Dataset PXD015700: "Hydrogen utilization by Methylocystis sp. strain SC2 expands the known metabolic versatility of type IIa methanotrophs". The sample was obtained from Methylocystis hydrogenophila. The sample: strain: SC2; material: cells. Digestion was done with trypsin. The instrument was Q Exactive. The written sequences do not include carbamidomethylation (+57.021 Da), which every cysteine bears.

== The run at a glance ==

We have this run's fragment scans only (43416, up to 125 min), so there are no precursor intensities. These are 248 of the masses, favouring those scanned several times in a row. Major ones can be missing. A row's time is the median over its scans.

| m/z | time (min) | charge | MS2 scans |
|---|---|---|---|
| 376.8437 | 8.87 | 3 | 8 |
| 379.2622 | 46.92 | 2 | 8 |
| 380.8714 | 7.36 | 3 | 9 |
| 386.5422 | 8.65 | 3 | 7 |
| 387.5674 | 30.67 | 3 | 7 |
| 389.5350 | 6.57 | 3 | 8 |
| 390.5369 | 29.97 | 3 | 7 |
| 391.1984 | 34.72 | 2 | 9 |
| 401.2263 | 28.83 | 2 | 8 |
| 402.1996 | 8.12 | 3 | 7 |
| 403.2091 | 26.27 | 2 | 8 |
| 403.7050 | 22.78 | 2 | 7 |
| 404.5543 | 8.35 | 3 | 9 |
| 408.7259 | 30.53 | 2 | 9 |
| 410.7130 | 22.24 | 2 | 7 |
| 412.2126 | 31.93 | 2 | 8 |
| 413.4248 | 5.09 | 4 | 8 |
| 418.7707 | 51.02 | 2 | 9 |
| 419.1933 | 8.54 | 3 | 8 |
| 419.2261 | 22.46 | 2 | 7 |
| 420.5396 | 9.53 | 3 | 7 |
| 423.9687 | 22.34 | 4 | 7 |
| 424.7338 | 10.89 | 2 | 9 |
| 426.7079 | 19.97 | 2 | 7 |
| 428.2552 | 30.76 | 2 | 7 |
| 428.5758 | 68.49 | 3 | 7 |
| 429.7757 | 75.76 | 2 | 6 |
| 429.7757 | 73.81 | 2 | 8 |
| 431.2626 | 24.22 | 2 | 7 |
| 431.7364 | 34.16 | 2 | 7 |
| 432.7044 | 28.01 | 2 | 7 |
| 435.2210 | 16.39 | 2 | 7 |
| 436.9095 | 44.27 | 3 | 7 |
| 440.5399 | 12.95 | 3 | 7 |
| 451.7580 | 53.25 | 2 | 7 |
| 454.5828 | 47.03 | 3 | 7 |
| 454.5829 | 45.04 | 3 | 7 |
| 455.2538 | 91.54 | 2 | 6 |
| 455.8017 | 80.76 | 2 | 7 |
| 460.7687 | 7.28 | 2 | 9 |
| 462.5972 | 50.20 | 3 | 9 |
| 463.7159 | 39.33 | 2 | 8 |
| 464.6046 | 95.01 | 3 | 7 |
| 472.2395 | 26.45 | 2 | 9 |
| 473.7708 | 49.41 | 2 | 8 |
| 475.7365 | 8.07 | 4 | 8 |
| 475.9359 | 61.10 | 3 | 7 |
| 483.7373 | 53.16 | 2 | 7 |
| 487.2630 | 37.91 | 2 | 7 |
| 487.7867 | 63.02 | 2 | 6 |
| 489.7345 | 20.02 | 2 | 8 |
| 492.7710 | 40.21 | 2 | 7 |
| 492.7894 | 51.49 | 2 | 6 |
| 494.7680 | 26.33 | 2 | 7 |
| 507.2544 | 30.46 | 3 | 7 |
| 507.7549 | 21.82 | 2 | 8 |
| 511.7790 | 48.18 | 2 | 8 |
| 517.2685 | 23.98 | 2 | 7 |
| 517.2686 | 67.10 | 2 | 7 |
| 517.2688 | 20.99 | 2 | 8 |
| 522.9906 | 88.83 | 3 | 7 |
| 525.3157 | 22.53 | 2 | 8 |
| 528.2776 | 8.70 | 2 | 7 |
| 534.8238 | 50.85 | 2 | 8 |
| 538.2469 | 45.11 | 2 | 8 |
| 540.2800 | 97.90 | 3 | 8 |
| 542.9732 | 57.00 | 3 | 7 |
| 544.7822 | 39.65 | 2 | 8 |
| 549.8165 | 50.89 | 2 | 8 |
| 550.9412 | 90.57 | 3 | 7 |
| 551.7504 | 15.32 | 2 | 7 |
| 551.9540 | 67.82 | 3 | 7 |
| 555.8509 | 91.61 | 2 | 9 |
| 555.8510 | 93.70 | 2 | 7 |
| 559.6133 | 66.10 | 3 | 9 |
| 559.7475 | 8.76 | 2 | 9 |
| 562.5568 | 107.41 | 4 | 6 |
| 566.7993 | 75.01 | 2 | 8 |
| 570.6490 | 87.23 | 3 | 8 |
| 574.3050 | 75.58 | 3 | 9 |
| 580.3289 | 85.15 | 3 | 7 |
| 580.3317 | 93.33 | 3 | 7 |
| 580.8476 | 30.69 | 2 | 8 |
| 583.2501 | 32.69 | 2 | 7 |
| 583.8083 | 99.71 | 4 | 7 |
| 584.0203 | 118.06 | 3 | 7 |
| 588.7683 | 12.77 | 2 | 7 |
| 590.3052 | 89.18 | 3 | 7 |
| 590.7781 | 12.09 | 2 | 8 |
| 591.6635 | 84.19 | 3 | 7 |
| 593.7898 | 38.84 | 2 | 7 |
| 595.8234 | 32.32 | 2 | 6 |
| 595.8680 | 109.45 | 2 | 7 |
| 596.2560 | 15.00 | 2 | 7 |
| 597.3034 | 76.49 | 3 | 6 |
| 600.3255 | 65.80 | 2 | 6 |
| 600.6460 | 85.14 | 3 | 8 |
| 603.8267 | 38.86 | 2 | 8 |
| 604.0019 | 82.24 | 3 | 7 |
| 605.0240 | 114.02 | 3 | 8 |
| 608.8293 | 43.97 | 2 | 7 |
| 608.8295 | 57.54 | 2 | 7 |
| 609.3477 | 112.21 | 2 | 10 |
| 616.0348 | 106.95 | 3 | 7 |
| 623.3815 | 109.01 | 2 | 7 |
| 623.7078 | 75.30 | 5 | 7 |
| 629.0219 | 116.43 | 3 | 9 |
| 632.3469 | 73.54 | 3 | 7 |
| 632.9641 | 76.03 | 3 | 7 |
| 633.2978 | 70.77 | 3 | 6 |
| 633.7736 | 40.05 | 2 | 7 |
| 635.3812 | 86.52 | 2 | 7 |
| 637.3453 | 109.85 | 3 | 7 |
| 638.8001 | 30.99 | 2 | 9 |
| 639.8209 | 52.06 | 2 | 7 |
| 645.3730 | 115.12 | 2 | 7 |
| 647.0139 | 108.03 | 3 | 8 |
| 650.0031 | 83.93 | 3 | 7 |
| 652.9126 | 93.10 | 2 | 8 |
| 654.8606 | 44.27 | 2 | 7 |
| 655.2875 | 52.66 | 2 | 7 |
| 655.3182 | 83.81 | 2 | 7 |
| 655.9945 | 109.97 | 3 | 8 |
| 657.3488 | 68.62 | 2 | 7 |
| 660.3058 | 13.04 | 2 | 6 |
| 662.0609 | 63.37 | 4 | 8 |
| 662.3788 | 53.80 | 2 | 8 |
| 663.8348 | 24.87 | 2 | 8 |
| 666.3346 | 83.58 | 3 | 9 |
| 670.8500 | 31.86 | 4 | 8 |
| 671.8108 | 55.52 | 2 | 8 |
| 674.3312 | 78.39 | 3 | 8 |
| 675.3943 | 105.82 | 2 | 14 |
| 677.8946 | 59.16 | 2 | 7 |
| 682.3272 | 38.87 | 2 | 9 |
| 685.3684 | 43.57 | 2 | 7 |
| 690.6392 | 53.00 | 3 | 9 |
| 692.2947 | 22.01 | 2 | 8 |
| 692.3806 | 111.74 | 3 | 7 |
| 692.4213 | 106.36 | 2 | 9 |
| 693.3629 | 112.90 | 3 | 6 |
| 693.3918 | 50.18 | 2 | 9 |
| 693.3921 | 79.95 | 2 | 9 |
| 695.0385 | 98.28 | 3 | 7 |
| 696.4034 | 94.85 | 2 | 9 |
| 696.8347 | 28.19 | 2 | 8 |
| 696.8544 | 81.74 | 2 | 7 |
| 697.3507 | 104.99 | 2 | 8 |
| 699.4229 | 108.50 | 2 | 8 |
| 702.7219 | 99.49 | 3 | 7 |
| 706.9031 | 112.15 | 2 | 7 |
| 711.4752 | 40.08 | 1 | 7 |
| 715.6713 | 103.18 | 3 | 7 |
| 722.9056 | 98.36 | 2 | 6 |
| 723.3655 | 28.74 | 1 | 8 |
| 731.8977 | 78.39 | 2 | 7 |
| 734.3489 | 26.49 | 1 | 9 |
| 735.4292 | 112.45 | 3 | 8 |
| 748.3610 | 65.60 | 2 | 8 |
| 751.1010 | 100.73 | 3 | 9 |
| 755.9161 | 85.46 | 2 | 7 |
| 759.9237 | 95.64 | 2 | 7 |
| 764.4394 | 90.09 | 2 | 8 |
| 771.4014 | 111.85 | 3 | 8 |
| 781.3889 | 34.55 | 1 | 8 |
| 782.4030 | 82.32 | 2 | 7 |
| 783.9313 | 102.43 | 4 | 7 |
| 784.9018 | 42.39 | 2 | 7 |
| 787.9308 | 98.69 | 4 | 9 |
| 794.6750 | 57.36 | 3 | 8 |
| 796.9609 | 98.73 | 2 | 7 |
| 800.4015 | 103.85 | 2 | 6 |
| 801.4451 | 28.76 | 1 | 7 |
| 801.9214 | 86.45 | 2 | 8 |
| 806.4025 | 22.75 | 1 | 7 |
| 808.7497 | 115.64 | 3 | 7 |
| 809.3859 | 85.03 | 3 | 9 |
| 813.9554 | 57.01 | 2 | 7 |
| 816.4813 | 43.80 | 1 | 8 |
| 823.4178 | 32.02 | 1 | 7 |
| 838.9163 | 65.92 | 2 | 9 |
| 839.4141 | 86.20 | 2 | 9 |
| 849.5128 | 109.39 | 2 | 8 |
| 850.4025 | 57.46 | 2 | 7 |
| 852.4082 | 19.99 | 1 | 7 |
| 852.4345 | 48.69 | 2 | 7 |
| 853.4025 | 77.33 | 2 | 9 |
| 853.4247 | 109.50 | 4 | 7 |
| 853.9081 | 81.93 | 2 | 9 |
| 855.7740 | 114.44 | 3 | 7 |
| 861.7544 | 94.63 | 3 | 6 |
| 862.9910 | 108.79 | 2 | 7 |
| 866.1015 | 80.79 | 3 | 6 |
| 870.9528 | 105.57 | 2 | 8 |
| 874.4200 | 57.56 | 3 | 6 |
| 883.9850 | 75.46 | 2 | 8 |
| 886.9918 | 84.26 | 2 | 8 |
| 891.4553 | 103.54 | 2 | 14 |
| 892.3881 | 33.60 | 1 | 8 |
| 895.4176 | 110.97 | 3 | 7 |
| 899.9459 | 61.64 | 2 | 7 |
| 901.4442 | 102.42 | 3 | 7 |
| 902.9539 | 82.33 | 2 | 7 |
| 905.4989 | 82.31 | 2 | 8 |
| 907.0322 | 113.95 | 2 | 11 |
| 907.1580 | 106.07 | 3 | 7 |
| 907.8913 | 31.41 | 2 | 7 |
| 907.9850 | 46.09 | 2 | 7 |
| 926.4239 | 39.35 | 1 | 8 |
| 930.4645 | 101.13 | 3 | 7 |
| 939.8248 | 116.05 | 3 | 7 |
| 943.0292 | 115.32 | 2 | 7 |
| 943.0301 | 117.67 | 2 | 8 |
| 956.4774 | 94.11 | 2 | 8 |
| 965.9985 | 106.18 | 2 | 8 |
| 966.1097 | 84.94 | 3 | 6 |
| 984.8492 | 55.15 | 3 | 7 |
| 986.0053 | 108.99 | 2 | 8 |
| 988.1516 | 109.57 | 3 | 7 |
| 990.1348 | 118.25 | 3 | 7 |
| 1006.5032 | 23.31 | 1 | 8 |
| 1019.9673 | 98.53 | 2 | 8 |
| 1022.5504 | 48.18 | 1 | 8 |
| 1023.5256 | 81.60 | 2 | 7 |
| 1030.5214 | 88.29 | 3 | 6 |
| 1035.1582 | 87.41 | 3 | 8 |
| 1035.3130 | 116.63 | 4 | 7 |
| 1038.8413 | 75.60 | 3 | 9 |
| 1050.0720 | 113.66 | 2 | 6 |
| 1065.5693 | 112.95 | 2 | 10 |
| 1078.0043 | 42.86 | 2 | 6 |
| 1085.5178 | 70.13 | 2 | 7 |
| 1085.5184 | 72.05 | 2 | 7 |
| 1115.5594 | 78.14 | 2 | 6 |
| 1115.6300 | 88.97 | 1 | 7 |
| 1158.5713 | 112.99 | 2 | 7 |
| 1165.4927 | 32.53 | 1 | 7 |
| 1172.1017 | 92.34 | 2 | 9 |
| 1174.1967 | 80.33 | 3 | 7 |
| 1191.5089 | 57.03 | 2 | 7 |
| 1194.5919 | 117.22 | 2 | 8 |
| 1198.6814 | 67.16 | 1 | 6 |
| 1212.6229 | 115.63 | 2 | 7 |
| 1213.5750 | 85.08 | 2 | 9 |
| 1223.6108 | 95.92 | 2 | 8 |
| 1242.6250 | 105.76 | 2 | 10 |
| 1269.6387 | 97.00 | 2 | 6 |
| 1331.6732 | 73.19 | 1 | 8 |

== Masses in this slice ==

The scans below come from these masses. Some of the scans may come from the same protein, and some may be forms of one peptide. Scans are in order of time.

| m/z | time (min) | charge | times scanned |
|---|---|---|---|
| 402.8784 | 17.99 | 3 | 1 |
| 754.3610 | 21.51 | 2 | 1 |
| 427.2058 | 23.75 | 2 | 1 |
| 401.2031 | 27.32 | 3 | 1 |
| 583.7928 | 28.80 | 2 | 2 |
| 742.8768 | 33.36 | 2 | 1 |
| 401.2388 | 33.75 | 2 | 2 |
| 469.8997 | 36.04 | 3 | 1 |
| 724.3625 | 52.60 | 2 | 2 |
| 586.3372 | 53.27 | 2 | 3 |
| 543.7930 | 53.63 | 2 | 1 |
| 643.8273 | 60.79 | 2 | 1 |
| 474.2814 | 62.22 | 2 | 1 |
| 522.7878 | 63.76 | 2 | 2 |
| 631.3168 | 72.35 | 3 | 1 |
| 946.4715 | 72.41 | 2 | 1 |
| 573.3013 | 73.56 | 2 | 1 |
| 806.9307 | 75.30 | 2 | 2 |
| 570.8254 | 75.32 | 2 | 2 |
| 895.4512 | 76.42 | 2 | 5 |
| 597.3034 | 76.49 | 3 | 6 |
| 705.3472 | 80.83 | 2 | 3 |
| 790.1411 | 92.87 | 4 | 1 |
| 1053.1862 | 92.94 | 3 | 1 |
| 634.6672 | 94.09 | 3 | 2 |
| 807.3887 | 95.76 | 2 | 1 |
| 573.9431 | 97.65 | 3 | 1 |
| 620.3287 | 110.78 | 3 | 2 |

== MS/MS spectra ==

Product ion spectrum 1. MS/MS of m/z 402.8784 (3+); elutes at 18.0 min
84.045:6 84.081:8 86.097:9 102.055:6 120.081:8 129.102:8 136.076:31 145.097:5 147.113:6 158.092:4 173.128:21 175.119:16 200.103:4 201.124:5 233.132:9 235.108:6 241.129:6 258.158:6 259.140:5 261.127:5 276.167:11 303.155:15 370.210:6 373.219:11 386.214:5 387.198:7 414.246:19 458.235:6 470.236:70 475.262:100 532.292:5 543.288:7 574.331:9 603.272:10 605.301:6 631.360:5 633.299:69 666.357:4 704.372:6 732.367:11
Possible sequences:
  TRPDYVAQTR - high
Source protein: Methionine synthase (metH, A0ABX6EIT0, Methylocystis rosea)
Annotation: 175.12 -> y1; 276.17 -> y2; 475.26 -> y4; 574.33 -> y5; 258.16 -> b2; 470.24 -> b4; 633.30 -> b5; 732.37 -> b6; 158.09 -> y1-17; 259.14 -> y2-17; 386.21 -> y3-18; 387.20 -> y3-17; 458.24 -> y4-17; 241.13 -> b2-17; 605.30 -> a5; 704.37 -> a6; 200.10 -> internal AQ; 84.05 -> immonium Q-17; 136.08 -> immonium Y

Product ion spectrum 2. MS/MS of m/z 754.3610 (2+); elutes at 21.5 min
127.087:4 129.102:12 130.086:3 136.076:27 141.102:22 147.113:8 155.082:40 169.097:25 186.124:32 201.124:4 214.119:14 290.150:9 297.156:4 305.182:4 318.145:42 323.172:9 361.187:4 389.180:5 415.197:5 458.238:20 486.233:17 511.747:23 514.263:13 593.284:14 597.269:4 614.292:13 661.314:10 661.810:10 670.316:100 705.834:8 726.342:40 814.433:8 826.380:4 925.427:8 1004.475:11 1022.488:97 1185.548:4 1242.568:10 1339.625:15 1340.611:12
Possible sequences:
  PAPGYPAQPDHTEK - high
Source protein: Methionine synthase (metH, A0ABX6EIT0, Methylocystis rosea)
Annotation: 147.11 -> y1; 514.26 -> y4; 726.34 -> y6; 925.43 -> y8; 1022.49 -> y9; 511.75 -> y9^2; 1185.55 -> y10; 593.28 -> y10^2; 1242.57 -> y11; 1339.63 -> y12; 670.32 -> y12^2; 705.83 -> y13^2; 169.10 -> b2; 323.17 -> b4; 486.23 -> b5; 129.10 -> y1-18; 130.09 -> y1-17; 1004.48 -> y9-18; 661.31 -> y12-18^2; 661.81 -> y12-17^2; 141.10 -> a2; 458.24 -> a5; 127.09 -> internal PG-28; 155.08 -> internal PG; 297.16 -> internal PAQ; 318.15 -> internal PGY; 389.18 -> internal APGY; 415.20 -> internal PGYP; 614.29 -> internal PGYPAQ; 136.08 -> immonium Y

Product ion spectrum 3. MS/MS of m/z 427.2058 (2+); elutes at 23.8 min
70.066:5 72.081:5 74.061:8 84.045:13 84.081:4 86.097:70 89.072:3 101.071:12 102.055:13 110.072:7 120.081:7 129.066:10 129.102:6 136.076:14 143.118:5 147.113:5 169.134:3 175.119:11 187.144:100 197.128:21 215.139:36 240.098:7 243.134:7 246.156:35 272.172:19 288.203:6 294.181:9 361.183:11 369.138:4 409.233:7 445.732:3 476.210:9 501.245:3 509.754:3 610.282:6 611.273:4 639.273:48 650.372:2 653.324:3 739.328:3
Possible sequences:
  TLYDDAR - high
Source protein: Methionine synthase (metH, A0ABX6EIT0, Methylocystis rosea)
Annotation: 175.12 -> y1; 246.16 -> y2; 361.18 -> y3; 476.21 -> y4; 639.27 -> y5; 215.14 -> b2; 197.13 -> b2-18; 74.06 -> a1; 187.14 -> a2; 86.10 -> immonium L/I; 136.08 -> immonium Y

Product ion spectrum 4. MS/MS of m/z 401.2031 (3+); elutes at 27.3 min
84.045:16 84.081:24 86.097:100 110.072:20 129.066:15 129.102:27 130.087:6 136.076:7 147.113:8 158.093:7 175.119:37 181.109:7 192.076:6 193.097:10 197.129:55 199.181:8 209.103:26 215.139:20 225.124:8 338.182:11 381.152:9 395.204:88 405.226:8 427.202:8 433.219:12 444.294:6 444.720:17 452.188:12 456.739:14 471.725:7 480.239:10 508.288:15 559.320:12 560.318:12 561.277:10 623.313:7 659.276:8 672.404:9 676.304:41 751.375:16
Possible sequences:
  EIAHQDIGYR - high
Source protein: Translation initiation factor IF-3 (infC, A0A3G8M4L9, Methylocystis rosea)
Annotation: 175.12 -> y1; 338.18 -> y2; 395.20 -> y3; 508.29 -> y4; 623.31 -> y5; 751.38 -> y6; 444.72 -> y7^2; 480.24 -> y8^2; 158.09 -> y1-17; 471.73 -> y8-17^2; 225.12 -> b2-18; 433.22 -> b4-18; 561.28 -> b5-18; 676.30 -> b6-18; 215.14 -> a2; 181.11 -> internal AH-28; 209.10 -> internal AH; 381.15 -> internal HQD; 452.19 -> internal AHQD; 84.05 -> immonium E-18; 86.10 -> immonium L/I; 110.07 -> immonium H; 136.08 -> immonium Y

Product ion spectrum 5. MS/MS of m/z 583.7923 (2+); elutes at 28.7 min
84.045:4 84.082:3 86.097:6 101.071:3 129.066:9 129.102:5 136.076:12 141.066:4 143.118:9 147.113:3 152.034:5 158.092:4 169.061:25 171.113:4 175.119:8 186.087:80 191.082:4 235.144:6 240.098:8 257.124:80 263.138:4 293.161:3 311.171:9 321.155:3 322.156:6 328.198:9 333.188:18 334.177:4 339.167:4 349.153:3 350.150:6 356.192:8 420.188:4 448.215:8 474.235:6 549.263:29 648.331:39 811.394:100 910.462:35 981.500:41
Possible sequences:
  GQAVYVTDASR - high
Source protein: Methionine synthase (metH, A0ABX6EIT0, Methylocystis rosea)
Annotation: 175.12 -> y1; 333.19 -> y3; 448.22 -> y4; 549.26 -> y5; 648.33 -> y6; 811.39 -> y7; 910.46 -> y8; 981.50 -> y9; 186.09 -> b2; 257.12 -> b3; 356.19 -> b4; 169.06 -> b2-17; 240.10 -> b3-17; 339.17 -> b4-17; 158.09 -> a2; 328.20 -> a4; 143.12 -> internal AV-28; 171.11 -> internal AV; 235.14 -> internal VY-28; 263.14 -> internal VY; 334.18 -> internal AVY; 84.05 -> immonium Q-17; 101.07 -> immonium Q; 136.08 -> immonium Y

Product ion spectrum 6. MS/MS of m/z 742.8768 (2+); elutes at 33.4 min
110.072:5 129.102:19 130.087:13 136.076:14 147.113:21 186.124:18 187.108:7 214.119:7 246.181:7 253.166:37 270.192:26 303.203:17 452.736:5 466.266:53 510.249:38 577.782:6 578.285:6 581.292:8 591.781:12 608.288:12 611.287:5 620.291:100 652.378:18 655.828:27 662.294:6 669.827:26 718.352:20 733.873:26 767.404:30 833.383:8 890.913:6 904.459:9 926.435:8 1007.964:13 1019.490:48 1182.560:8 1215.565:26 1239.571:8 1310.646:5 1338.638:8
Possible sequences:
  LRPGIDDHDYGVK - high
Source protein: Translation initiation factor IF-3 (infC, A0A3G8M4L9, Methylocystis rosea)
Annotation: 147.11 -> y1; 246.18 -> y2; 303.20 -> y3; 466.27 -> y4; 581.29 -> y5; 718.35 -> y6; 833.38 -> y7; 1215.57 -> y11; 608.29 -> y11^2; 270.19 -> b2; 652.38 -> b6; 767.40 -> b7; 904.46 -> b8; 452.74 -> b8^2; 1019.49 -> b9; 510.25 -> b9^2; 1182.56 -> b10; 591.78 -> b10^2; 1239.57 -> b11; 620.29 -> b11^2; 1338.64 -> b12; 669.83 -> b12^2; 129.10 -> y1-18; 130.09 -> y1-17; 253.17 -> b2-17; 611.29 -> b11-18^2; 1310.65 -> a12; 733.87 -> parent-18^2; 110.07 -> immonium H; 136.08 -> immonium Y

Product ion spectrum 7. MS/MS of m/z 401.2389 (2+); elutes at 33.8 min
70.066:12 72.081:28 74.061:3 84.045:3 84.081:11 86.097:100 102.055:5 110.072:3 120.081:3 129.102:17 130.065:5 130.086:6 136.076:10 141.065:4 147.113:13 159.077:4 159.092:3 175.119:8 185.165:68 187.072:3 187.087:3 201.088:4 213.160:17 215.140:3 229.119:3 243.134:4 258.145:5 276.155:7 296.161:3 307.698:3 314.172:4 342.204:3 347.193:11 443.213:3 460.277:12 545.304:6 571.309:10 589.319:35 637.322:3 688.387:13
Possible sequences:
  LVELAEK - low
  LVEIAEK - low
I/L variants: identical fragment masses.
Source protein: Methionine synthase (metH, A0ABX6EIT0, Methylocystis rosea)
Annotation for the first candidate: 147.11 -> y1; 276.16 -> y2; 347.19 -> y3; 460.28 -> y4; 589.32 -> y5; 688.39 -> y6; 213.16 -> b2; 342.20 -> b3; 129.10 -> y1-18; 130.09 -> y1-17; 258.15 -> y2-18; 571.31 -> y5-18; 185.17 -> a2; 201.09 -> internal AE; 215.14 -> internal EL-28; 229.12 -> internal VE; 243.13 -> internal EL; 296.16 -> internal ELA-18; 314.17 -> internal ELA; 443.21 -> internal ELAE; 72.08 -> immonium V; 84.05 -> immonium E-18; 84.08 -> immonium K-17; 86.10 -> immonium L/I; 102.06 -> immonium E

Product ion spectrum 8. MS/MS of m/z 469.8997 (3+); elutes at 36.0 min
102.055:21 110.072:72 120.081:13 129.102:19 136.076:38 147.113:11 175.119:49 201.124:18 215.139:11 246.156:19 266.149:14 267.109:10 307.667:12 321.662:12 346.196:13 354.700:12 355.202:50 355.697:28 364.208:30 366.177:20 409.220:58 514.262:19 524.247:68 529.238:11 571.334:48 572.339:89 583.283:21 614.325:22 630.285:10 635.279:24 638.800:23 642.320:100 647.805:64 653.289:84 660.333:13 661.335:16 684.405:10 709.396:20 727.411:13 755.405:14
Possible sequences: none found

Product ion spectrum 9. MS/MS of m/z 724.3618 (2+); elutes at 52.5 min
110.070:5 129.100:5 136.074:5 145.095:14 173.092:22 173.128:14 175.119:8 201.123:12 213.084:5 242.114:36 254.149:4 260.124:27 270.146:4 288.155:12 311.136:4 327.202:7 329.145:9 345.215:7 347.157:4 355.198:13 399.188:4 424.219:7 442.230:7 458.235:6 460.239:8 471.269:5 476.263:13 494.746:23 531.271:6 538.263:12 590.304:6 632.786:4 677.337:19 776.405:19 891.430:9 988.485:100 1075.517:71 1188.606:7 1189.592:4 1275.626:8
Possible sequences:
  TASISPDVSNPGFR - high
Source protein: Methionine synthase (metH, A0ABX6EIT0, Methylocystis rosea)
Annotation: 175.12 -> y1; 476.26 -> y4; 590.30 -> y5; 677.34 -> y6; 776.41 -> y7; 891.43 -> y8; 988.49 -> y9; 494.75 -> y9^2; 1075.52 -> y10; 538.26 -> y10^2; 1188.61 -> y11; 1275.63 -> y12; 173.09 -> b2; 260.12 -> b3; 460.24 -> b5; 242.11 -> b3-18; 355.20 -> b4-18; 442.23 -> b5-18; 145.10 -> a2; 173.13 -> internal SI-28; 201.12 -> internal SI; 270.15 -> internal SIS-18; 288.16 -> internal SIS; 399.19 -> internal SPDV

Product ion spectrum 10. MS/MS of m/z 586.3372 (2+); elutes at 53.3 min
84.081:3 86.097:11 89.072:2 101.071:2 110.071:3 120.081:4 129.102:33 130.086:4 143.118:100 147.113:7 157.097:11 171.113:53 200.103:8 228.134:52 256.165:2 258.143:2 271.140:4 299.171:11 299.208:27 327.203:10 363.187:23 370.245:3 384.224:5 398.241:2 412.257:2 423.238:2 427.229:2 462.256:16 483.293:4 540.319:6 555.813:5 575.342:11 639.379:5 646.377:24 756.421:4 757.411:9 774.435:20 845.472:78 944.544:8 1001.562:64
Possible sequences: not identified

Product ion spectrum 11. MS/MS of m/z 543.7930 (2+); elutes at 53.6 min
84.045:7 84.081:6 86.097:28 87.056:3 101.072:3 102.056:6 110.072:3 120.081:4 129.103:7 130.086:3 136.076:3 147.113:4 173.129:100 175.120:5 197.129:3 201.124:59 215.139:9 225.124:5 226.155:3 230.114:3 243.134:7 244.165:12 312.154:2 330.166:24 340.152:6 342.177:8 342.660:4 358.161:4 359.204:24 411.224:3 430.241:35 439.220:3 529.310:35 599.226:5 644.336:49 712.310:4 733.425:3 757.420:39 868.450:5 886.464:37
Possible sequences:
  SLELDVAPSR - high
Source protein: SulP family inorganic anion transporter (F7D13_03320, A0ABX6EGQ3, Methylocystis rosea)
Annotation: 175.12 -> y1; 359.20 -> y3; 430.24 -> y4; 529.31 -> y5; 644.34 -> y6; 757.42 -> y7; 886.46 -> y8; 201.12 -> b2; 330.17 -> b3; 342.18 -> y3-17; 868.45 -> y8-18; 312.15 -> b3-18; 173.13 -> a2; 215.14 -> internal LE-28; 225.12 -> internal LE-18; 243.13 -> internal LE; 340.15 -> internal ELD-18; 358.16 -> internal ELD; 84.05 -> immonium E-18; 86.10 -> immonium L/I; 102.06 -> immonium E

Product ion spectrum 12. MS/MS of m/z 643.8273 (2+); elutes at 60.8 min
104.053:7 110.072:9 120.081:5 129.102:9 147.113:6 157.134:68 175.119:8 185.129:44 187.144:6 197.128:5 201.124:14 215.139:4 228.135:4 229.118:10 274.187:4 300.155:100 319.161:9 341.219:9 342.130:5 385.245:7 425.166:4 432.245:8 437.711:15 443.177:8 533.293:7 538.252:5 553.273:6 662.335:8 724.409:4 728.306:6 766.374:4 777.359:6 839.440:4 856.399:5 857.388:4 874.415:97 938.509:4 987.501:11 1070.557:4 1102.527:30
Possible sequences:
  ALDLPDETIGDK - high
Source protein: Flagellar motor protein MotA (F7D13_11025, A0ABX6EIL8, Methylocystis rosea)
Annotation: 147.11 -> y1; 319.16 -> y3; 432.25 -> y4; 533.29 -> y5; 662.34 -> y6; 777.36 -> y7; 874.42 -> y8; 437.71 -> y8^2; 987.50 -> y9; 1102.53 -> y10; 185.13 -> b2; 300.16 -> b3; 129.10 -> y1-18; 856.40 -> y8-18; 857.39 -> y8-17; 157.13 -> a2; 187.14 -> internal TI-28; 197.13 -> internal TI-18; 201.12 -> internal LD-28; 215.14 -> internal TI; 229.12 -> internal LD; 342.13 -> internal PDE; 443.18 -> internal PDET

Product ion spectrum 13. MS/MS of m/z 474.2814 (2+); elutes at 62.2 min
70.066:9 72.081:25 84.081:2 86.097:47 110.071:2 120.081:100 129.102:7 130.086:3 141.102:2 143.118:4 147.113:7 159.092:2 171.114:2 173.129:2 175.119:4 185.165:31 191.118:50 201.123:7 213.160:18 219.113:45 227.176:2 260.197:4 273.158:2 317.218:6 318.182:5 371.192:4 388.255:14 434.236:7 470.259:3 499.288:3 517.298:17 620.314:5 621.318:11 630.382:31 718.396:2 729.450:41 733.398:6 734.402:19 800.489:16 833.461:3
Possible sequences:
  FAVIEAGLK - high
Source protein: Methionine synthase (metH, A0ABX6EIT0, Methylocystis rosea)
Annotation: 147.11 -> y1; 260.20 -> y2; 317.22 -> y3; 388.26 -> y4; 517.30 -> y5; 630.38 -> y6; 729.45 -> y7; 800.49 -> y8; 219.11 -> b2; 318.18 -> b3; 129.10 -> y1-18; 130.09 -> y1-17; 499.29 -> y5-18; 191.12 -> a2; 143.12 -> internal AV-28; 171.11 -> internal AV; 185.17 -> internal VI-28; 213.16 -> internal VI; 371.19 -> internal IEAG; 72.08 -> immonium V; 84.08 -> immonium K-17; 86.10 -> immonium L/I; 120.08 -> immonium F

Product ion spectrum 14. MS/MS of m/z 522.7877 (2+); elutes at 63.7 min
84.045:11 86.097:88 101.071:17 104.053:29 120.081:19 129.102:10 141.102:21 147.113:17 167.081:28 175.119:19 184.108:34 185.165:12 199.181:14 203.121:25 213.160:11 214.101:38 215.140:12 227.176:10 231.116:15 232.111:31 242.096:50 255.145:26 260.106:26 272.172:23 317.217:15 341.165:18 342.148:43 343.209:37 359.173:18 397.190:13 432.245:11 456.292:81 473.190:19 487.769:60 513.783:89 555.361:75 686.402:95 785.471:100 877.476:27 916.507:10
Possible sequences:
  QMVMVLAPR - high
Source protein: Translation initiation factor IF-3 (infC, A0A3G8M4L9, Methylocystis rosea)
Annotation: 175.12 -> y1; 272.17 -> y2; 343.21 -> y3; 456.29 -> y4; 555.36 -> y5; 686.40 -> y6; 785.47 -> y7; 916.51 -> y8; 260.11 -> b2; 359.17 -> b3; 255.15 -> y2-17; 242.10 -> b2-18; 341.17 -> b3-18; 342.15 -> b3-17; 473.19 -> b4-17; 101.07 -> a1; 232.11 -> a2; 513.78 -> parent-18^2; 185.17 -> internal VL-28; 203.12 -> internal MV-28; 213.16 -> internal VL; 231.12 -> internal MV; 84.05 -> immonium Q-17; 86.10 -> immonium L/I; 104.05 -> immonium M

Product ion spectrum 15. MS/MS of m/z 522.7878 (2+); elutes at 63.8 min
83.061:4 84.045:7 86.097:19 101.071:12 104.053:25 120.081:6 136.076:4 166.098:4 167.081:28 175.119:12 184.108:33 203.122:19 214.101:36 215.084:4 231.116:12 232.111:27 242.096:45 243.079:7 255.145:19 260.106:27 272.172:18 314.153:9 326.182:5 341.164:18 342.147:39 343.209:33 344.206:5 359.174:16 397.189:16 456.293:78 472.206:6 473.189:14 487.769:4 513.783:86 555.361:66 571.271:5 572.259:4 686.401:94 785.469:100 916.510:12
The same precursor as scan 14 and at about the same time. Recurring here: that scan's y1, y2, y3, y4, y5, y6, y7 and y8.
Possible sequences:
  QMVMVLAPR - high
Source protein: Translation initiation factor IF-3 (infC, A0A3G8M4L9, Methylocystis rosea)
Annotation: 175.12 -> y1; 272.17 -> y2; 343.21 -> y3; 456.29 -> y4; 555.36 -> y5; 686.40 -> y6; 785.47 -> y7; 916.51 -> y8; 260.11 -> b2; 359.17 -> b3; 255.15 -> y2-17; 326.18 -> y3-17; 242.10 -> b2-18; 243.08 -> b2-17; 341.16 -> b3-18; 342.15 -> b3-17; 472.21 -> b4-18; 473.19 -> b4-17; 571.27 -> b5-18; 572.26 -> b5-17; 101.07 -> a1; 232.11 -> a2; 513.78 -> parent-18^2; 203.12 -> internal MV-28; 231.12 -> internal MV; 84.05 -> immonium Q-17; 86.10 -> immonium L/I; 104.05 -> immonium M

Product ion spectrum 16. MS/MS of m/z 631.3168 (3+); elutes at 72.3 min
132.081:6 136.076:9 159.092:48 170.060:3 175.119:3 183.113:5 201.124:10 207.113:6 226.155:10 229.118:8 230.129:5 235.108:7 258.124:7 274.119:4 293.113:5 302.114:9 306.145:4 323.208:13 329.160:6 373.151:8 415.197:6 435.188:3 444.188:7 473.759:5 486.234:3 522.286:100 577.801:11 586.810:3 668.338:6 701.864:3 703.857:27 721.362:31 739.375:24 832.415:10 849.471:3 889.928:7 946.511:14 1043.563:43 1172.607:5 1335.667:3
Possible sequences:
  IDWAAYEPPKPSFSGAR - high
Source protein: a variant or close relative of Methionine synthase (metH, A0ABX6EIT0, Methylocystis rosea)
Annotation: 175.12 -> y1; 721.36 -> y7; 946.51 -> y9; 473.76 -> y9^2; 1043.56 -> y10; 522.29 -> y10^2; 1172.61 -> y11; 586.81 -> y11^2; 1335.67 -> y12; 668.34 -> y12^2; 703.86 -> y13^2; 739.38 -> y14^2; 832.42 -> y15^2; 889.93 -> y16^2; 229.12 -> b2; 415.20 -> b3; 486.23 -> b4; 577.80 -> y11-18^2; 201.12 -> a2; 207.11 -> internal AY-28; 226.16 -> internal PK; 230.13 -> internal WA-28; 235.11 -> internal AY; 258.12 -> internal WA; 274.12 -> internal DW-28; 293.11 -> internal YE; 302.11 -> internal DW; 306.15 -> internal AAY; 323.21 -> internal PPK; 329.16 -> internal WAA; 373.15 -> internal DWA; 435.19 -> internal AAYE; 444.19 -> internal DWAA; 136.08 -> immonium Y; 159.09 -> immonium W

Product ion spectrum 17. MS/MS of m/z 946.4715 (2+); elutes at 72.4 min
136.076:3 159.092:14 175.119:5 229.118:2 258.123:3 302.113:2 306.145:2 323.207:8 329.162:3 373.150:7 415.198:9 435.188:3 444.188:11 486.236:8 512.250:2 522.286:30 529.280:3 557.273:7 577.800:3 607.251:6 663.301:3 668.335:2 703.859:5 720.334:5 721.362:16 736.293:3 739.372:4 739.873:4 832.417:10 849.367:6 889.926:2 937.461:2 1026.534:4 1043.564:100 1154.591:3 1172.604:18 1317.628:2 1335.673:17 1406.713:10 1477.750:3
The same neutral mass as scan 16, in a different charge state and at about the same time. Shared peaks include that scan's y10^2, y11, y12, y12^2, y13^2, y14^2, y15^2 and y16^2.
Possible sequences:
  IDWAAYEPPKPSFSGAR - high
Source protein: a variant or close relative of Methionine synthase (metH, A0ABX6EIT0, Methylocystis rosea)
Annotation: 175.12 -> y1; 721.36 -> y7; 1043.56 -> y10; 522.29 -> y10^2; 1172.60 -> y11; 1335.67 -> y12; 668.34 -> y12^2; 1406.71 -> y13; 703.86 -> y13^2; 1477.75 -> y14; 739.37 -> y14^2; 832.42 -> y15^2; 889.93 -> y16^2; 229.12 -> b2; 415.20 -> b3; 486.24 -> b4; 557.27 -> b5; 720.33 -> b6; 849.37 -> b7; 1026.53 -> y10-17; 1154.59 -> y11-18; 577.80 -> y11-18^2; 529.28 -> a5; 937.46 -> parent-18^2; 258.12 -> internal WA; 302.11 -> internal DW; 306.15 -> internal AAY; 323.21 -> internal PPK; 329.16 -> internal WAA; 373.15 -> internal DWA; 435.19 -> internal AAYE; 444.19 -> internal DWAA; 136.08 -> immonium Y; 159.09 -> immonium W; 739.87 -> y14^2 iso1

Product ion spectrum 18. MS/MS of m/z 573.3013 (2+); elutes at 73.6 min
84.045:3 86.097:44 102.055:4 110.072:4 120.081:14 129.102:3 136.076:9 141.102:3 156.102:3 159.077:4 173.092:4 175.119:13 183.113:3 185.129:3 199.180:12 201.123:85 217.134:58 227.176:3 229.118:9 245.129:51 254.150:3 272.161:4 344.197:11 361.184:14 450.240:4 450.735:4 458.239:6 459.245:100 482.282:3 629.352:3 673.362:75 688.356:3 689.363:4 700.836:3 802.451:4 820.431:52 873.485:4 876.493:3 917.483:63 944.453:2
Possible sequences:
  DIPFVNVGER - medium
Source protein: Methionine synthase (metH, A0ABX6EIT0, Methylocystis rosea), if the peptide is right
Annotation: 175.12 -> y1; 361.18 -> y3; 673.36 -> y6; 820.43 -> y7; 917.48 -> y8; 459.25 -> y8^2; 229.12 -> b2; 450.24 -> y8-18^2; 450.74 -> y8-17^2; 201.12 -> a2; 217.13 -> internal PF-28; 245.13 -> internal PF; 344.20 -> internal PFV; 458.24 -> internal PFVN; 84.05 -> immonium E-18; 86.10 -> immonium L/I; 102.06 -> immonium E; 120.08 -> immonium F

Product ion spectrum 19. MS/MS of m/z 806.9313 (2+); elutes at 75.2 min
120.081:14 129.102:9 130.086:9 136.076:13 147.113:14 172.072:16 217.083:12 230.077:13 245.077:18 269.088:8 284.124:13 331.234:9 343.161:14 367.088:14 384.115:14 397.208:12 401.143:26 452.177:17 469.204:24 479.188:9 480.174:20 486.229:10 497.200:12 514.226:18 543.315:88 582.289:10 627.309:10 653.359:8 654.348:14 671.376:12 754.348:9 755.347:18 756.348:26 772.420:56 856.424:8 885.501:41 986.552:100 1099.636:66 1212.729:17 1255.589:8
Possible sequences:
  GNNDLLTLTQPDAIK - high
Source protein: Methionine synthase (metH, A0ABX6EIT0, Methylocystis rosea)
Annotation: 147.11 -> y1; 331.23 -> y3; 543.32 -> y5; 671.38 -> y6; 772.42 -> y7; 885.50 -> y8; 986.55 -> y9; 1099.64 -> y10; 1212.73 -> y11; 172.07 -> b2; 401.14 -> b4; 514.23 -> b5; 627.31 -> b6; 129.10 -> y1-18; 130.09 -> y1-17; 653.36 -> y6-18; 654.35 -> y6-17; 269.09 -> b3-17; 384.12 -> b4-17; 497.20 -> b5-17; 486.23 -> a5; 230.08 -> internal ND; 284.12 -> internal PDA; 343.16 -> internal NDL; 397.21 -> internal PDAI

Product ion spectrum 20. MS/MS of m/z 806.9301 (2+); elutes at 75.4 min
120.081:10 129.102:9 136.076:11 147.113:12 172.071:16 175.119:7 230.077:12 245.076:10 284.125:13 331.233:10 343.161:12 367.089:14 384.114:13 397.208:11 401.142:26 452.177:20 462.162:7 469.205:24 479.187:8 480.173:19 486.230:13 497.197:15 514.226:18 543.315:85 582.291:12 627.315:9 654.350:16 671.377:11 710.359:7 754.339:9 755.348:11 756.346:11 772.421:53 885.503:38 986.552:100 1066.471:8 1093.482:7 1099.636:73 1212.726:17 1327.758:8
The same precursor as scan 19 and at about the same time. The peaks in common include scan 19's y3, y5, y6, y7, y8, y9, y10 and y11.
Possible sequences:
  GNNDLLTLTQPDAIK - high
Source protein: Methionine synthase (metH, A0ABX6EIT0, Methylocystis rosea)
Annotation: 147.11 -> y1; 331.23 -> y3; 543.32 -> y5; 671.38 -> y6; 772.42 -> y7; 885.50 -> y8; 986.55 -> y9; 1099.64 -> y10; 1212.73 -> y11; 1327.76 -> y12; 172.07 -> b2; 401.14 -> b4; 514.23 -> b5; 627.32 -> b6; 129.10 -> y1-18; 654.35 -> y6-17; 384.11 -> b4-17; 497.20 -> b5-17; 486.23 -> a5; 230.08 -> internal ND; 284.13 -> internal PDA; 343.16 -> internal NDL; 397.21 -> internal PDAI

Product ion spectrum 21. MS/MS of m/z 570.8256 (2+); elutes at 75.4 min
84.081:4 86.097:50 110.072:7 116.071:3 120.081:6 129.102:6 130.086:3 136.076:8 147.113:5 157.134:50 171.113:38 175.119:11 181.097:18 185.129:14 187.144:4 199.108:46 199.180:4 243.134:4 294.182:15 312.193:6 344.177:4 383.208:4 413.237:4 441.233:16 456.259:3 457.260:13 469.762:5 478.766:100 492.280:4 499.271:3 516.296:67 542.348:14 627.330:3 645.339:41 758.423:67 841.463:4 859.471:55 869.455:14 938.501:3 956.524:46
Possible sequences:
  AIPTIEPMLR - high
Source protein: Methionine synthase (metH, A0ABX6EIT0, Methylocystis rosea)
Annotation: 175.12 -> y1; 516.30 -> y4; 645.34 -> y5; 758.42 -> y6; 859.47 -> y7; 956.52 -> y8; 478.77 -> y8^2; 185.13 -> b2; 499.27 -> y4-17; 627.33 -> y5-18; 841.46 -> y7-18; 469.76 -> y8-18^2; 157.13 -> a2; 171.11 -> internal PT-28; 181.10 -> internal PT-18; 199.11 -> internal PT; 243.13 -> internal IE; 294.18 -> internal IPT-18; 312.19 -> internal IPT; 441.23 -> internal PTIE; 86.10 -> immonium L/I

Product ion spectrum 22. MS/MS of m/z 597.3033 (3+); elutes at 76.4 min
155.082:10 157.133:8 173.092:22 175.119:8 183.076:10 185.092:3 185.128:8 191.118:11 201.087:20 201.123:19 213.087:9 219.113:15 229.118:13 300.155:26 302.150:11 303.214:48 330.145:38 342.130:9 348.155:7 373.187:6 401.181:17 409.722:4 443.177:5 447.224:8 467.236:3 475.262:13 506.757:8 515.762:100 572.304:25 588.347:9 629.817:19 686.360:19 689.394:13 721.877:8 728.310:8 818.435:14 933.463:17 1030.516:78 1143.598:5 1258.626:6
Possible sequences:
  EAFALDLPDETIGDKR - high
Source protein: Flagellar motor protein MotA (F7D13_11025, A0ABX6EIL8, Methylocystis rosea)
Annotation: 175.12 -> y1; 303.21 -> y2; 475.26 -> y4; 588.35 -> y5; 689.39 -> y6; 818.44 -> y7; 409.72 -> y7^2; 933.46 -> y8; 467.24 -> y8^2; 1030.52 -> y9; 515.76 -> y9^2; 1143.60 -> y10; 572.30 -> y10^2; 1258.63 -> y11; 629.82 -> y11^2; 686.36 -> y12^2; 721.88 -> y13^2; 201.09 -> b2; 348.16 -> b3; 506.76 -> y9-18^2; 183.08 -> b2-18; 330.15 -> b3-18; 401.18 -> b4-18; 173.09 -> a2; 157.13 -> internal AL-28; 185.09 -> internal PD-28; 185.13 -> internal AL; 191.12 -> internal AF-28; 201.12 -> internal LD-28; 213.09 -> internal PD; 219.11 -> internal AF; 229.12 -> internal LD; 300.16 -> internal ALD; 342.13 -> internal PDE; 443.18 -> internal PDET; 447.22 -> internal FALD

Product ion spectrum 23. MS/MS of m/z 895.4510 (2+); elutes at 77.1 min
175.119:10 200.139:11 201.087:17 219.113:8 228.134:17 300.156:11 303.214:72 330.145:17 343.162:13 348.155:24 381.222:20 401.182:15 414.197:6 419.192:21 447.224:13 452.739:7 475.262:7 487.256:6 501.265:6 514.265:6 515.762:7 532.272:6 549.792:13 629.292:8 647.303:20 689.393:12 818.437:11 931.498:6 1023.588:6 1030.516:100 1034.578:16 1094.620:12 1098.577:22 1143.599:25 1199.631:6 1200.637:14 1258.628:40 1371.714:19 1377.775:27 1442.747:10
Same neutral mass as scan 22, in a different charge state. Recurring here: scan 22's y2, y4, y6, y7, y9, y9^2, y10 and y11.
Possible sequences:
  EAFALDLPDETIGDKR - high
Source protein: Flagellar motor protein MotA (F7D13_11025, A0ABX6EIL8, Methylocystis rosea)
Annotation: 175.12 -> y1; 303.21 -> y2; 475.26 -> y4; 689.39 -> y6; 818.44 -> y7; 1030.52 -> y9; 515.76 -> y9^2; 1143.60 -> y10; 1258.63 -> y11; 1371.71 -> y12; 1442.75 -> y13; 201.09 -> b2; 348.16 -> b3; 419.19 -> b4; 532.27 -> b5; 647.30 -> b6; 330.15 -> b3-18; 401.18 -> b4-18; 514.27 -> b5-18; 629.29 -> b6-18; 219.11 -> internal AF; 300.16 -> internal ALD; 447.22 -> internal FALD

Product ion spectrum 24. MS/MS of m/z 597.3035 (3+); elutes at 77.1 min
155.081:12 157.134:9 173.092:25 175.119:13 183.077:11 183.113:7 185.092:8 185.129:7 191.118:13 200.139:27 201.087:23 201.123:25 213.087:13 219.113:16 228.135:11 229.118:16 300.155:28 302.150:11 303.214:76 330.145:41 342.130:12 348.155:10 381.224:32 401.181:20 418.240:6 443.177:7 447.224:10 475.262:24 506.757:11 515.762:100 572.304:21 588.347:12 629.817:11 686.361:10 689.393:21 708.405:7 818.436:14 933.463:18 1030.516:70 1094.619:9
The same precursor as scan 22. The peaks in common include scan 22's y6, y7, y8, y9, y9^2, y10^2, y11^2 and y12^2.
Possible sequences:
  EAFALDLPDETIGDKR - high
Source protein: Flagellar motor protein MotA (F7D13_11025, A0ABX6EIL8, Methylocystis rosea)
Annotation: 175.12 -> y1; 303.21 -> y2; 418.24 -> y3; 475.26 -> y4; 588.35 -> y5; 689.39 -> y6; 818.44 -> y7; 933.46 -> y8; 1030.52 -> y9; 515.76 -> y9^2; 572.30 -> y10^2; 629.82 -> y11^2; 686.36 -> y12^2; 201.09 -> b2; 348.16 -> b3; 506.76 -> y9-18^2; 183.08 -> b2-18; 330.15 -> b3-18; 401.18 -> b4-18; 173.09 -> a2; 157.13 -> internal AL-28; 185.09 -> internal PD-28; 185.13 -> internal AL; 191.12 -> internal AF-28; 201.12 -> internal LD-28; 213.09 -> internal PD; 219.11 -> internal AF; 229.12 -> internal LD; 300.16 -> internal ALD; 342.13 -> internal PDE; 443.18 -> internal PDET; 447.22 -> internal FALD

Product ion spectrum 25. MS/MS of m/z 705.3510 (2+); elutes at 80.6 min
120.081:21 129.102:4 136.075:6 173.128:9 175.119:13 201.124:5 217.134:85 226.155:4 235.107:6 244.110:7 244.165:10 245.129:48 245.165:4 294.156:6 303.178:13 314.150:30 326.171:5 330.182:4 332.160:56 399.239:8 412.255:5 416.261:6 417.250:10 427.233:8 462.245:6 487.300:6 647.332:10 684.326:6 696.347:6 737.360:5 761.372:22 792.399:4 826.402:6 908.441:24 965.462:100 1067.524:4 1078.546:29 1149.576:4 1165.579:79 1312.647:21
Possible sequences:
  PFSIGFNCALGAR - high
Source protein: Methionine synthase (metH, A0ABX6EIT0, Methylocystis rosea)
Annotation: 175.12 -> y1; 303.18 -> y3; 416.26 -> y4; 487.30 -> y5; 647.33 -> y6; 761.37 -> y7; 908.44 -> y8; 965.46 -> y9; 1078.55 -> y10; 1165.58 -> y11; 1312.65 -> y12; 245.13 -> b2; 332.16 -> b3; 399.24 -> y4-17; 314.15 -> b3-18; 427.23 -> b4-18; 217.13 -> a2; 696.35 -> parent-18^2; 173.13 -> internal SI-28; 201.12 -> internal SI; 235.11 -> internal FS; 120.08 -> immonium F

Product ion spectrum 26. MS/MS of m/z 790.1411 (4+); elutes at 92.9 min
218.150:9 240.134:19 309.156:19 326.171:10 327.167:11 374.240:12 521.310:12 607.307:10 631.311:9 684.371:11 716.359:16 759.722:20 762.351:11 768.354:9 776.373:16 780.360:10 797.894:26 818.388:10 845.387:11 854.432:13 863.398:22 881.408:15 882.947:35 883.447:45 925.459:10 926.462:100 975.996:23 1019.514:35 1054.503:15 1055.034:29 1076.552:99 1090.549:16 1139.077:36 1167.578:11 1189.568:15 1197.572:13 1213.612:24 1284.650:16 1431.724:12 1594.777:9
Possible sequences:
  LTESYAM[+15.9949]TPAASVSGLYLAHPSAHYFGVAK at M+2 - medium
  LTESYAMTP[+15.9949]AASVSGLYLAHPSAHYFGVAK at M+2 - very low
The fragments leave the site open.
Source protein: Methionine synthase (metH, A0ABX6EIT0, Methylocystis rosea)
Annotation for the first candidate: 218.15 -> y2; 374.24 -> y4; 521.31 -> y5; 684.37 -> y6; 1076.55 -> y10; 1213.61 -> y11; 607.31 -> y11^2; 1284.65 -> y12; 326.17 -> b3-18; 240.13 -> internal PAA; 327.17 -> internal PAAS

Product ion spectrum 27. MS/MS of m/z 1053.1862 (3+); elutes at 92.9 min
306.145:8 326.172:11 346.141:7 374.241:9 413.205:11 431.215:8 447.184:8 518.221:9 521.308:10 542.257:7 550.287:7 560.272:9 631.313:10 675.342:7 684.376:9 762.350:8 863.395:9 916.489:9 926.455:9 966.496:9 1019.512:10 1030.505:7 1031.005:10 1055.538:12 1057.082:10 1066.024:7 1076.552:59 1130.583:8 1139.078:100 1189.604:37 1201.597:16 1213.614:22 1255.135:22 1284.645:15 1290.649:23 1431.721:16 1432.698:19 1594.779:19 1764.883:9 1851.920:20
Possible sequences:
  LTESYAM[+15.9949]TPAASVSGLYLAHPSAHYFGVAK at M+2 - low
  LTESYAMTP[+15.9949]AASVSGLYLAHPSAHYFGVAK at M+2 - very low
The fragments leave the site open.
Source protein: Methionine synthase (metH, A0ABX6EIT0, Methylocystis rosea), if the peptide is right
Annotation for the first candidate: 374.24 -> y4; 521.31 -> y5; 684.38 -> y6; 1076.55 -> y10; 1213.61 -> y11; 1284.65 -> y12; 431.22 -> b4; 326.17 -> b3-18; 413.21 -> b4-18; 346.14 -> internal M[+15.9949]TP

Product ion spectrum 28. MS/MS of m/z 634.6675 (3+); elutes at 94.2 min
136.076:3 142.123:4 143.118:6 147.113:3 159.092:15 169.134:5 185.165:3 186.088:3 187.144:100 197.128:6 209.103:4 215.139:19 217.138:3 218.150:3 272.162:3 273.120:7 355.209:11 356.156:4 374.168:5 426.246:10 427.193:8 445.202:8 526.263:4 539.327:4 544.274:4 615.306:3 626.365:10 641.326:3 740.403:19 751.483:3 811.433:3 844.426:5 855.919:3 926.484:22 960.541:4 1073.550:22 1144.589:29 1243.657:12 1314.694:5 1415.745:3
Possible sequences:
  TLSGQTAVAFWNSLAHAK - high
Source protein: Methionine synthase (metH, A0ABX6EIT0, Methylocystis rosea)
Annotation: 147.11 -> y1; 218.15 -> y2; 355.21 -> y3; 426.25 -> y4; 539.33 -> y5; 626.37 -> y6; 740.40 -> y7; 926.48 -> y8; 1073.55 -> y9; 1144.59 -> y10; 1243.66 -> y11; 1314.69 -> y12; 1415.75 -> y13; 844.43 -> y16^2; 215.14 -> b2; 197.13 -> b2-18; 641.33 -> b7-18; 811.43 -> b9-18; 187.14 -> a2; 186.09 -> internal GQ; 209.10 -> internal AH; 272.16 -> internal TAV; 273.12 -> internal SGQ; 374.17 -> internal SGQT; 159.09 -> immonium W

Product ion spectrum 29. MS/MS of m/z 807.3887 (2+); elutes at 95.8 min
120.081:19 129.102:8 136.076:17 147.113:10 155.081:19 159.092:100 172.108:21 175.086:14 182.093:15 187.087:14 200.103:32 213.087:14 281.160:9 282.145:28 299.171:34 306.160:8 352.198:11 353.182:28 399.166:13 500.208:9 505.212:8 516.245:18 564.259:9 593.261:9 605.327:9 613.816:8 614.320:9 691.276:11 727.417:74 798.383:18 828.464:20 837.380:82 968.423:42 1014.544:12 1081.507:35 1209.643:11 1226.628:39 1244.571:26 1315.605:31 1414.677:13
Possible sequences:
  QAVAYLMPFMEADK - high
Source protein: Methionine synthase (metH, A0ABX6EIT0, Methylocystis rosea)
Annotation: 147.11 -> y1; 593.26 -> y5; 837.38 -> y7; 968.42 -> y8; 1081.51 -> y9; 1244.57 -> y10; 1315.61 -> y11; 1414.68 -> y12; 200.10 -> b2; 299.17 -> b3; 129.10 -> y1-18; 182.09 -> b2-18; 281.16 -> b3-18; 282.15 -> b3-17; 352.20 -> b4-18; 353.18 -> b4-17; 516.25 -> b5-17; 172.11 -> a2; 798.38 -> parent-18^2; 505.21 -> internal PFME; 691.28 -> internal PFMEAD; 120.08 -> immonium F; 136.08 -> immonium Y

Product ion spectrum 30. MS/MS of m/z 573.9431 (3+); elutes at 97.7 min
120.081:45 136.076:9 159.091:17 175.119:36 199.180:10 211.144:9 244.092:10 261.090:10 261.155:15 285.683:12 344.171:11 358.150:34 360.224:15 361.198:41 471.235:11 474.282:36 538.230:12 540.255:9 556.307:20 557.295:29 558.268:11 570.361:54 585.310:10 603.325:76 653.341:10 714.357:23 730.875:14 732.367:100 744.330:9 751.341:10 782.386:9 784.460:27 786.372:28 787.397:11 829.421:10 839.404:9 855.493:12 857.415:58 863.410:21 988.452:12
Possible sequences: no peptide assigned

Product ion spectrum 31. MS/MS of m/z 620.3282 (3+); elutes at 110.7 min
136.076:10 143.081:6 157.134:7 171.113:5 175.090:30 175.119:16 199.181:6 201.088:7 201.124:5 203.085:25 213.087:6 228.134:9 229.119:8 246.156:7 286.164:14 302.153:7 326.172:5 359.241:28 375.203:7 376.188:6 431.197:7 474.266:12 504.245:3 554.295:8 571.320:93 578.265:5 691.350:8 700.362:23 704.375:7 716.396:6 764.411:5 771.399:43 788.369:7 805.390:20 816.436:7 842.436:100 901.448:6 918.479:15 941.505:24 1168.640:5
Possible sequences:
  AMVEFLNLVAAEPDIAR - high
Source protein: Methionine synthase (metH, A0ABX6EIT0, Methylocystis rosea)
Annotation: 175.12 -> y1; 246.16 -> y2; 359.24 -> y3; 474.27 -> y4; 571.32 -> y5; 286.16 -> y5^2; 700.36 -> y6; 771.40 -> y7; 842.44 -> y8; 941.51 -> y9; 1168.64 -> y11; 203.09 -> b2; 302.15 -> b3; 431.20 -> b4; 578.27 -> b5; 691.35 -> b6; 805.39 -> b7; 918.48 -> b8; 554.30 -> y5-17; 788.37 -> b7-17; 901.45 -> b8-17; 175.09 -> a2; 143.08 -> internal AA; 171.11 -> internal VA; 201.09 -> internal AE; 201.12 -> internal VE-28; 213.09 -> internal PD; 228.13 -> internal LN; 229.12 -> internal VE; 326.17 -> internal PDI; 375.20 -> internal FLN; 376.19 -> internal VEF; 504.25 -> internal EFLN

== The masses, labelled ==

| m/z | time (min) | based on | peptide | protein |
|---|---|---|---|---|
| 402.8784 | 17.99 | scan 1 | TRPDYVAQTR | metH |
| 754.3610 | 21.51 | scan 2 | PAPGYPAQPDHTEK | metH |
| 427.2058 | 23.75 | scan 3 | TLYDDAR | metH |
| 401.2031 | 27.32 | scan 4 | EIAHQDIGYR | infC |
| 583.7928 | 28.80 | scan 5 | GQAVYVTDASR | metH |
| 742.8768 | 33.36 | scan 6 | LRPGIDDHDYGVK | infC |
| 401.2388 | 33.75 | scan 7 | LVELAEK (I or L uncertain) | metH |
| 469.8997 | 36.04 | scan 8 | unknown | - |
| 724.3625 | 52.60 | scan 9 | TASISPDVSNPGFR | metH |
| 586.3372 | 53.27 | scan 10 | unknown | - |
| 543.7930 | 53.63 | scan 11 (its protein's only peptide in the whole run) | SLELDVAPSR | SulP family inorganic anion transporter (A0ABX6EGQ3) (rests on one peptide) |
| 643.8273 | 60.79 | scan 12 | ALDLPDETIGDK | Flagellar motor protein MotA (A0ABX6EIL8) |
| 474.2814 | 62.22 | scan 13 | FAVIEAGLK | metH |
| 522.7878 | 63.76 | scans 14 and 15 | QMVMVLAPR | infC |
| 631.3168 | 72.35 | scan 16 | IDWAAYEPPKPSFSGAR | a variant or close relative of metH |
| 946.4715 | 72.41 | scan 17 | IDWAAYEPPKPSFSGAR | a variant or close relative of metH |
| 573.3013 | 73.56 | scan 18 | DIPFVNVGER (uncertain) | metH, if the peptide is right |
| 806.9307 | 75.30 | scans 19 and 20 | GNNDLLTLTQPDAIK | metH |
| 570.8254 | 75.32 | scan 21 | AIPTIEPMLR | metH |
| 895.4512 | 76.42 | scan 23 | EAFALDLPDETIGDKR | Flagellar motor protein MotA (A0ABX6EIL8) |
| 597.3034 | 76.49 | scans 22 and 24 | EAFALDLPDETIGDKR | Flagellar motor protein MotA (A0ABX6EIL8) |
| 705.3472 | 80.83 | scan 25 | PFSIGFNCALGAR | metH |
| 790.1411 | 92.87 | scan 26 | LTESYAM[+15.9949]TPAASVSGLYLAHPSAHYFGVAK at M+2 (site uncertain) | metH |
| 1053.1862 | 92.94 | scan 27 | LTESYAM[+15.9949]TPAASVSGLYLAHPSAHYFGVAK at M+2 (uncertain) | metH, if the peptide is right |
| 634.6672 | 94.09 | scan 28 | TLSGQTAVAFWNSLAHAK | metH |
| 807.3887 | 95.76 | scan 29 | QAVAYLMPFMEADK | metH |
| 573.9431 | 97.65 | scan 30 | unknown | - |
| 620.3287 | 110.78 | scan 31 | AMVEFLNLVAAEPDIAR | metH |

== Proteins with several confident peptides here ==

- Scans 1, 2, 3, 5, 7, 9, 13, 16, 17, 19, 20, 21, 25, 26, 28, 29 and 31: 15 peptides of Methionine synthase (metH, A0ABX6EIT0, Methylocystis rosea) or of its close relatives. Scans 18 and 27 may belong here too.
- Scans 4, 6, 14 and 15: 3 peptides of Translation initiation factor IF-3 (infC, A0A3G8M4L9, Methylocystis rosea). These scans cover residues 97-109, 133-142 and 167-175 of its 175 residues.
- Scans 12, 22, 23 and 24: 2 peptides of Flagellar motor protein MotA (F7D13_11025, A0ABX6EIL8, Methylocystis rosea). These scans cover residues 72-87 of its 214 residues.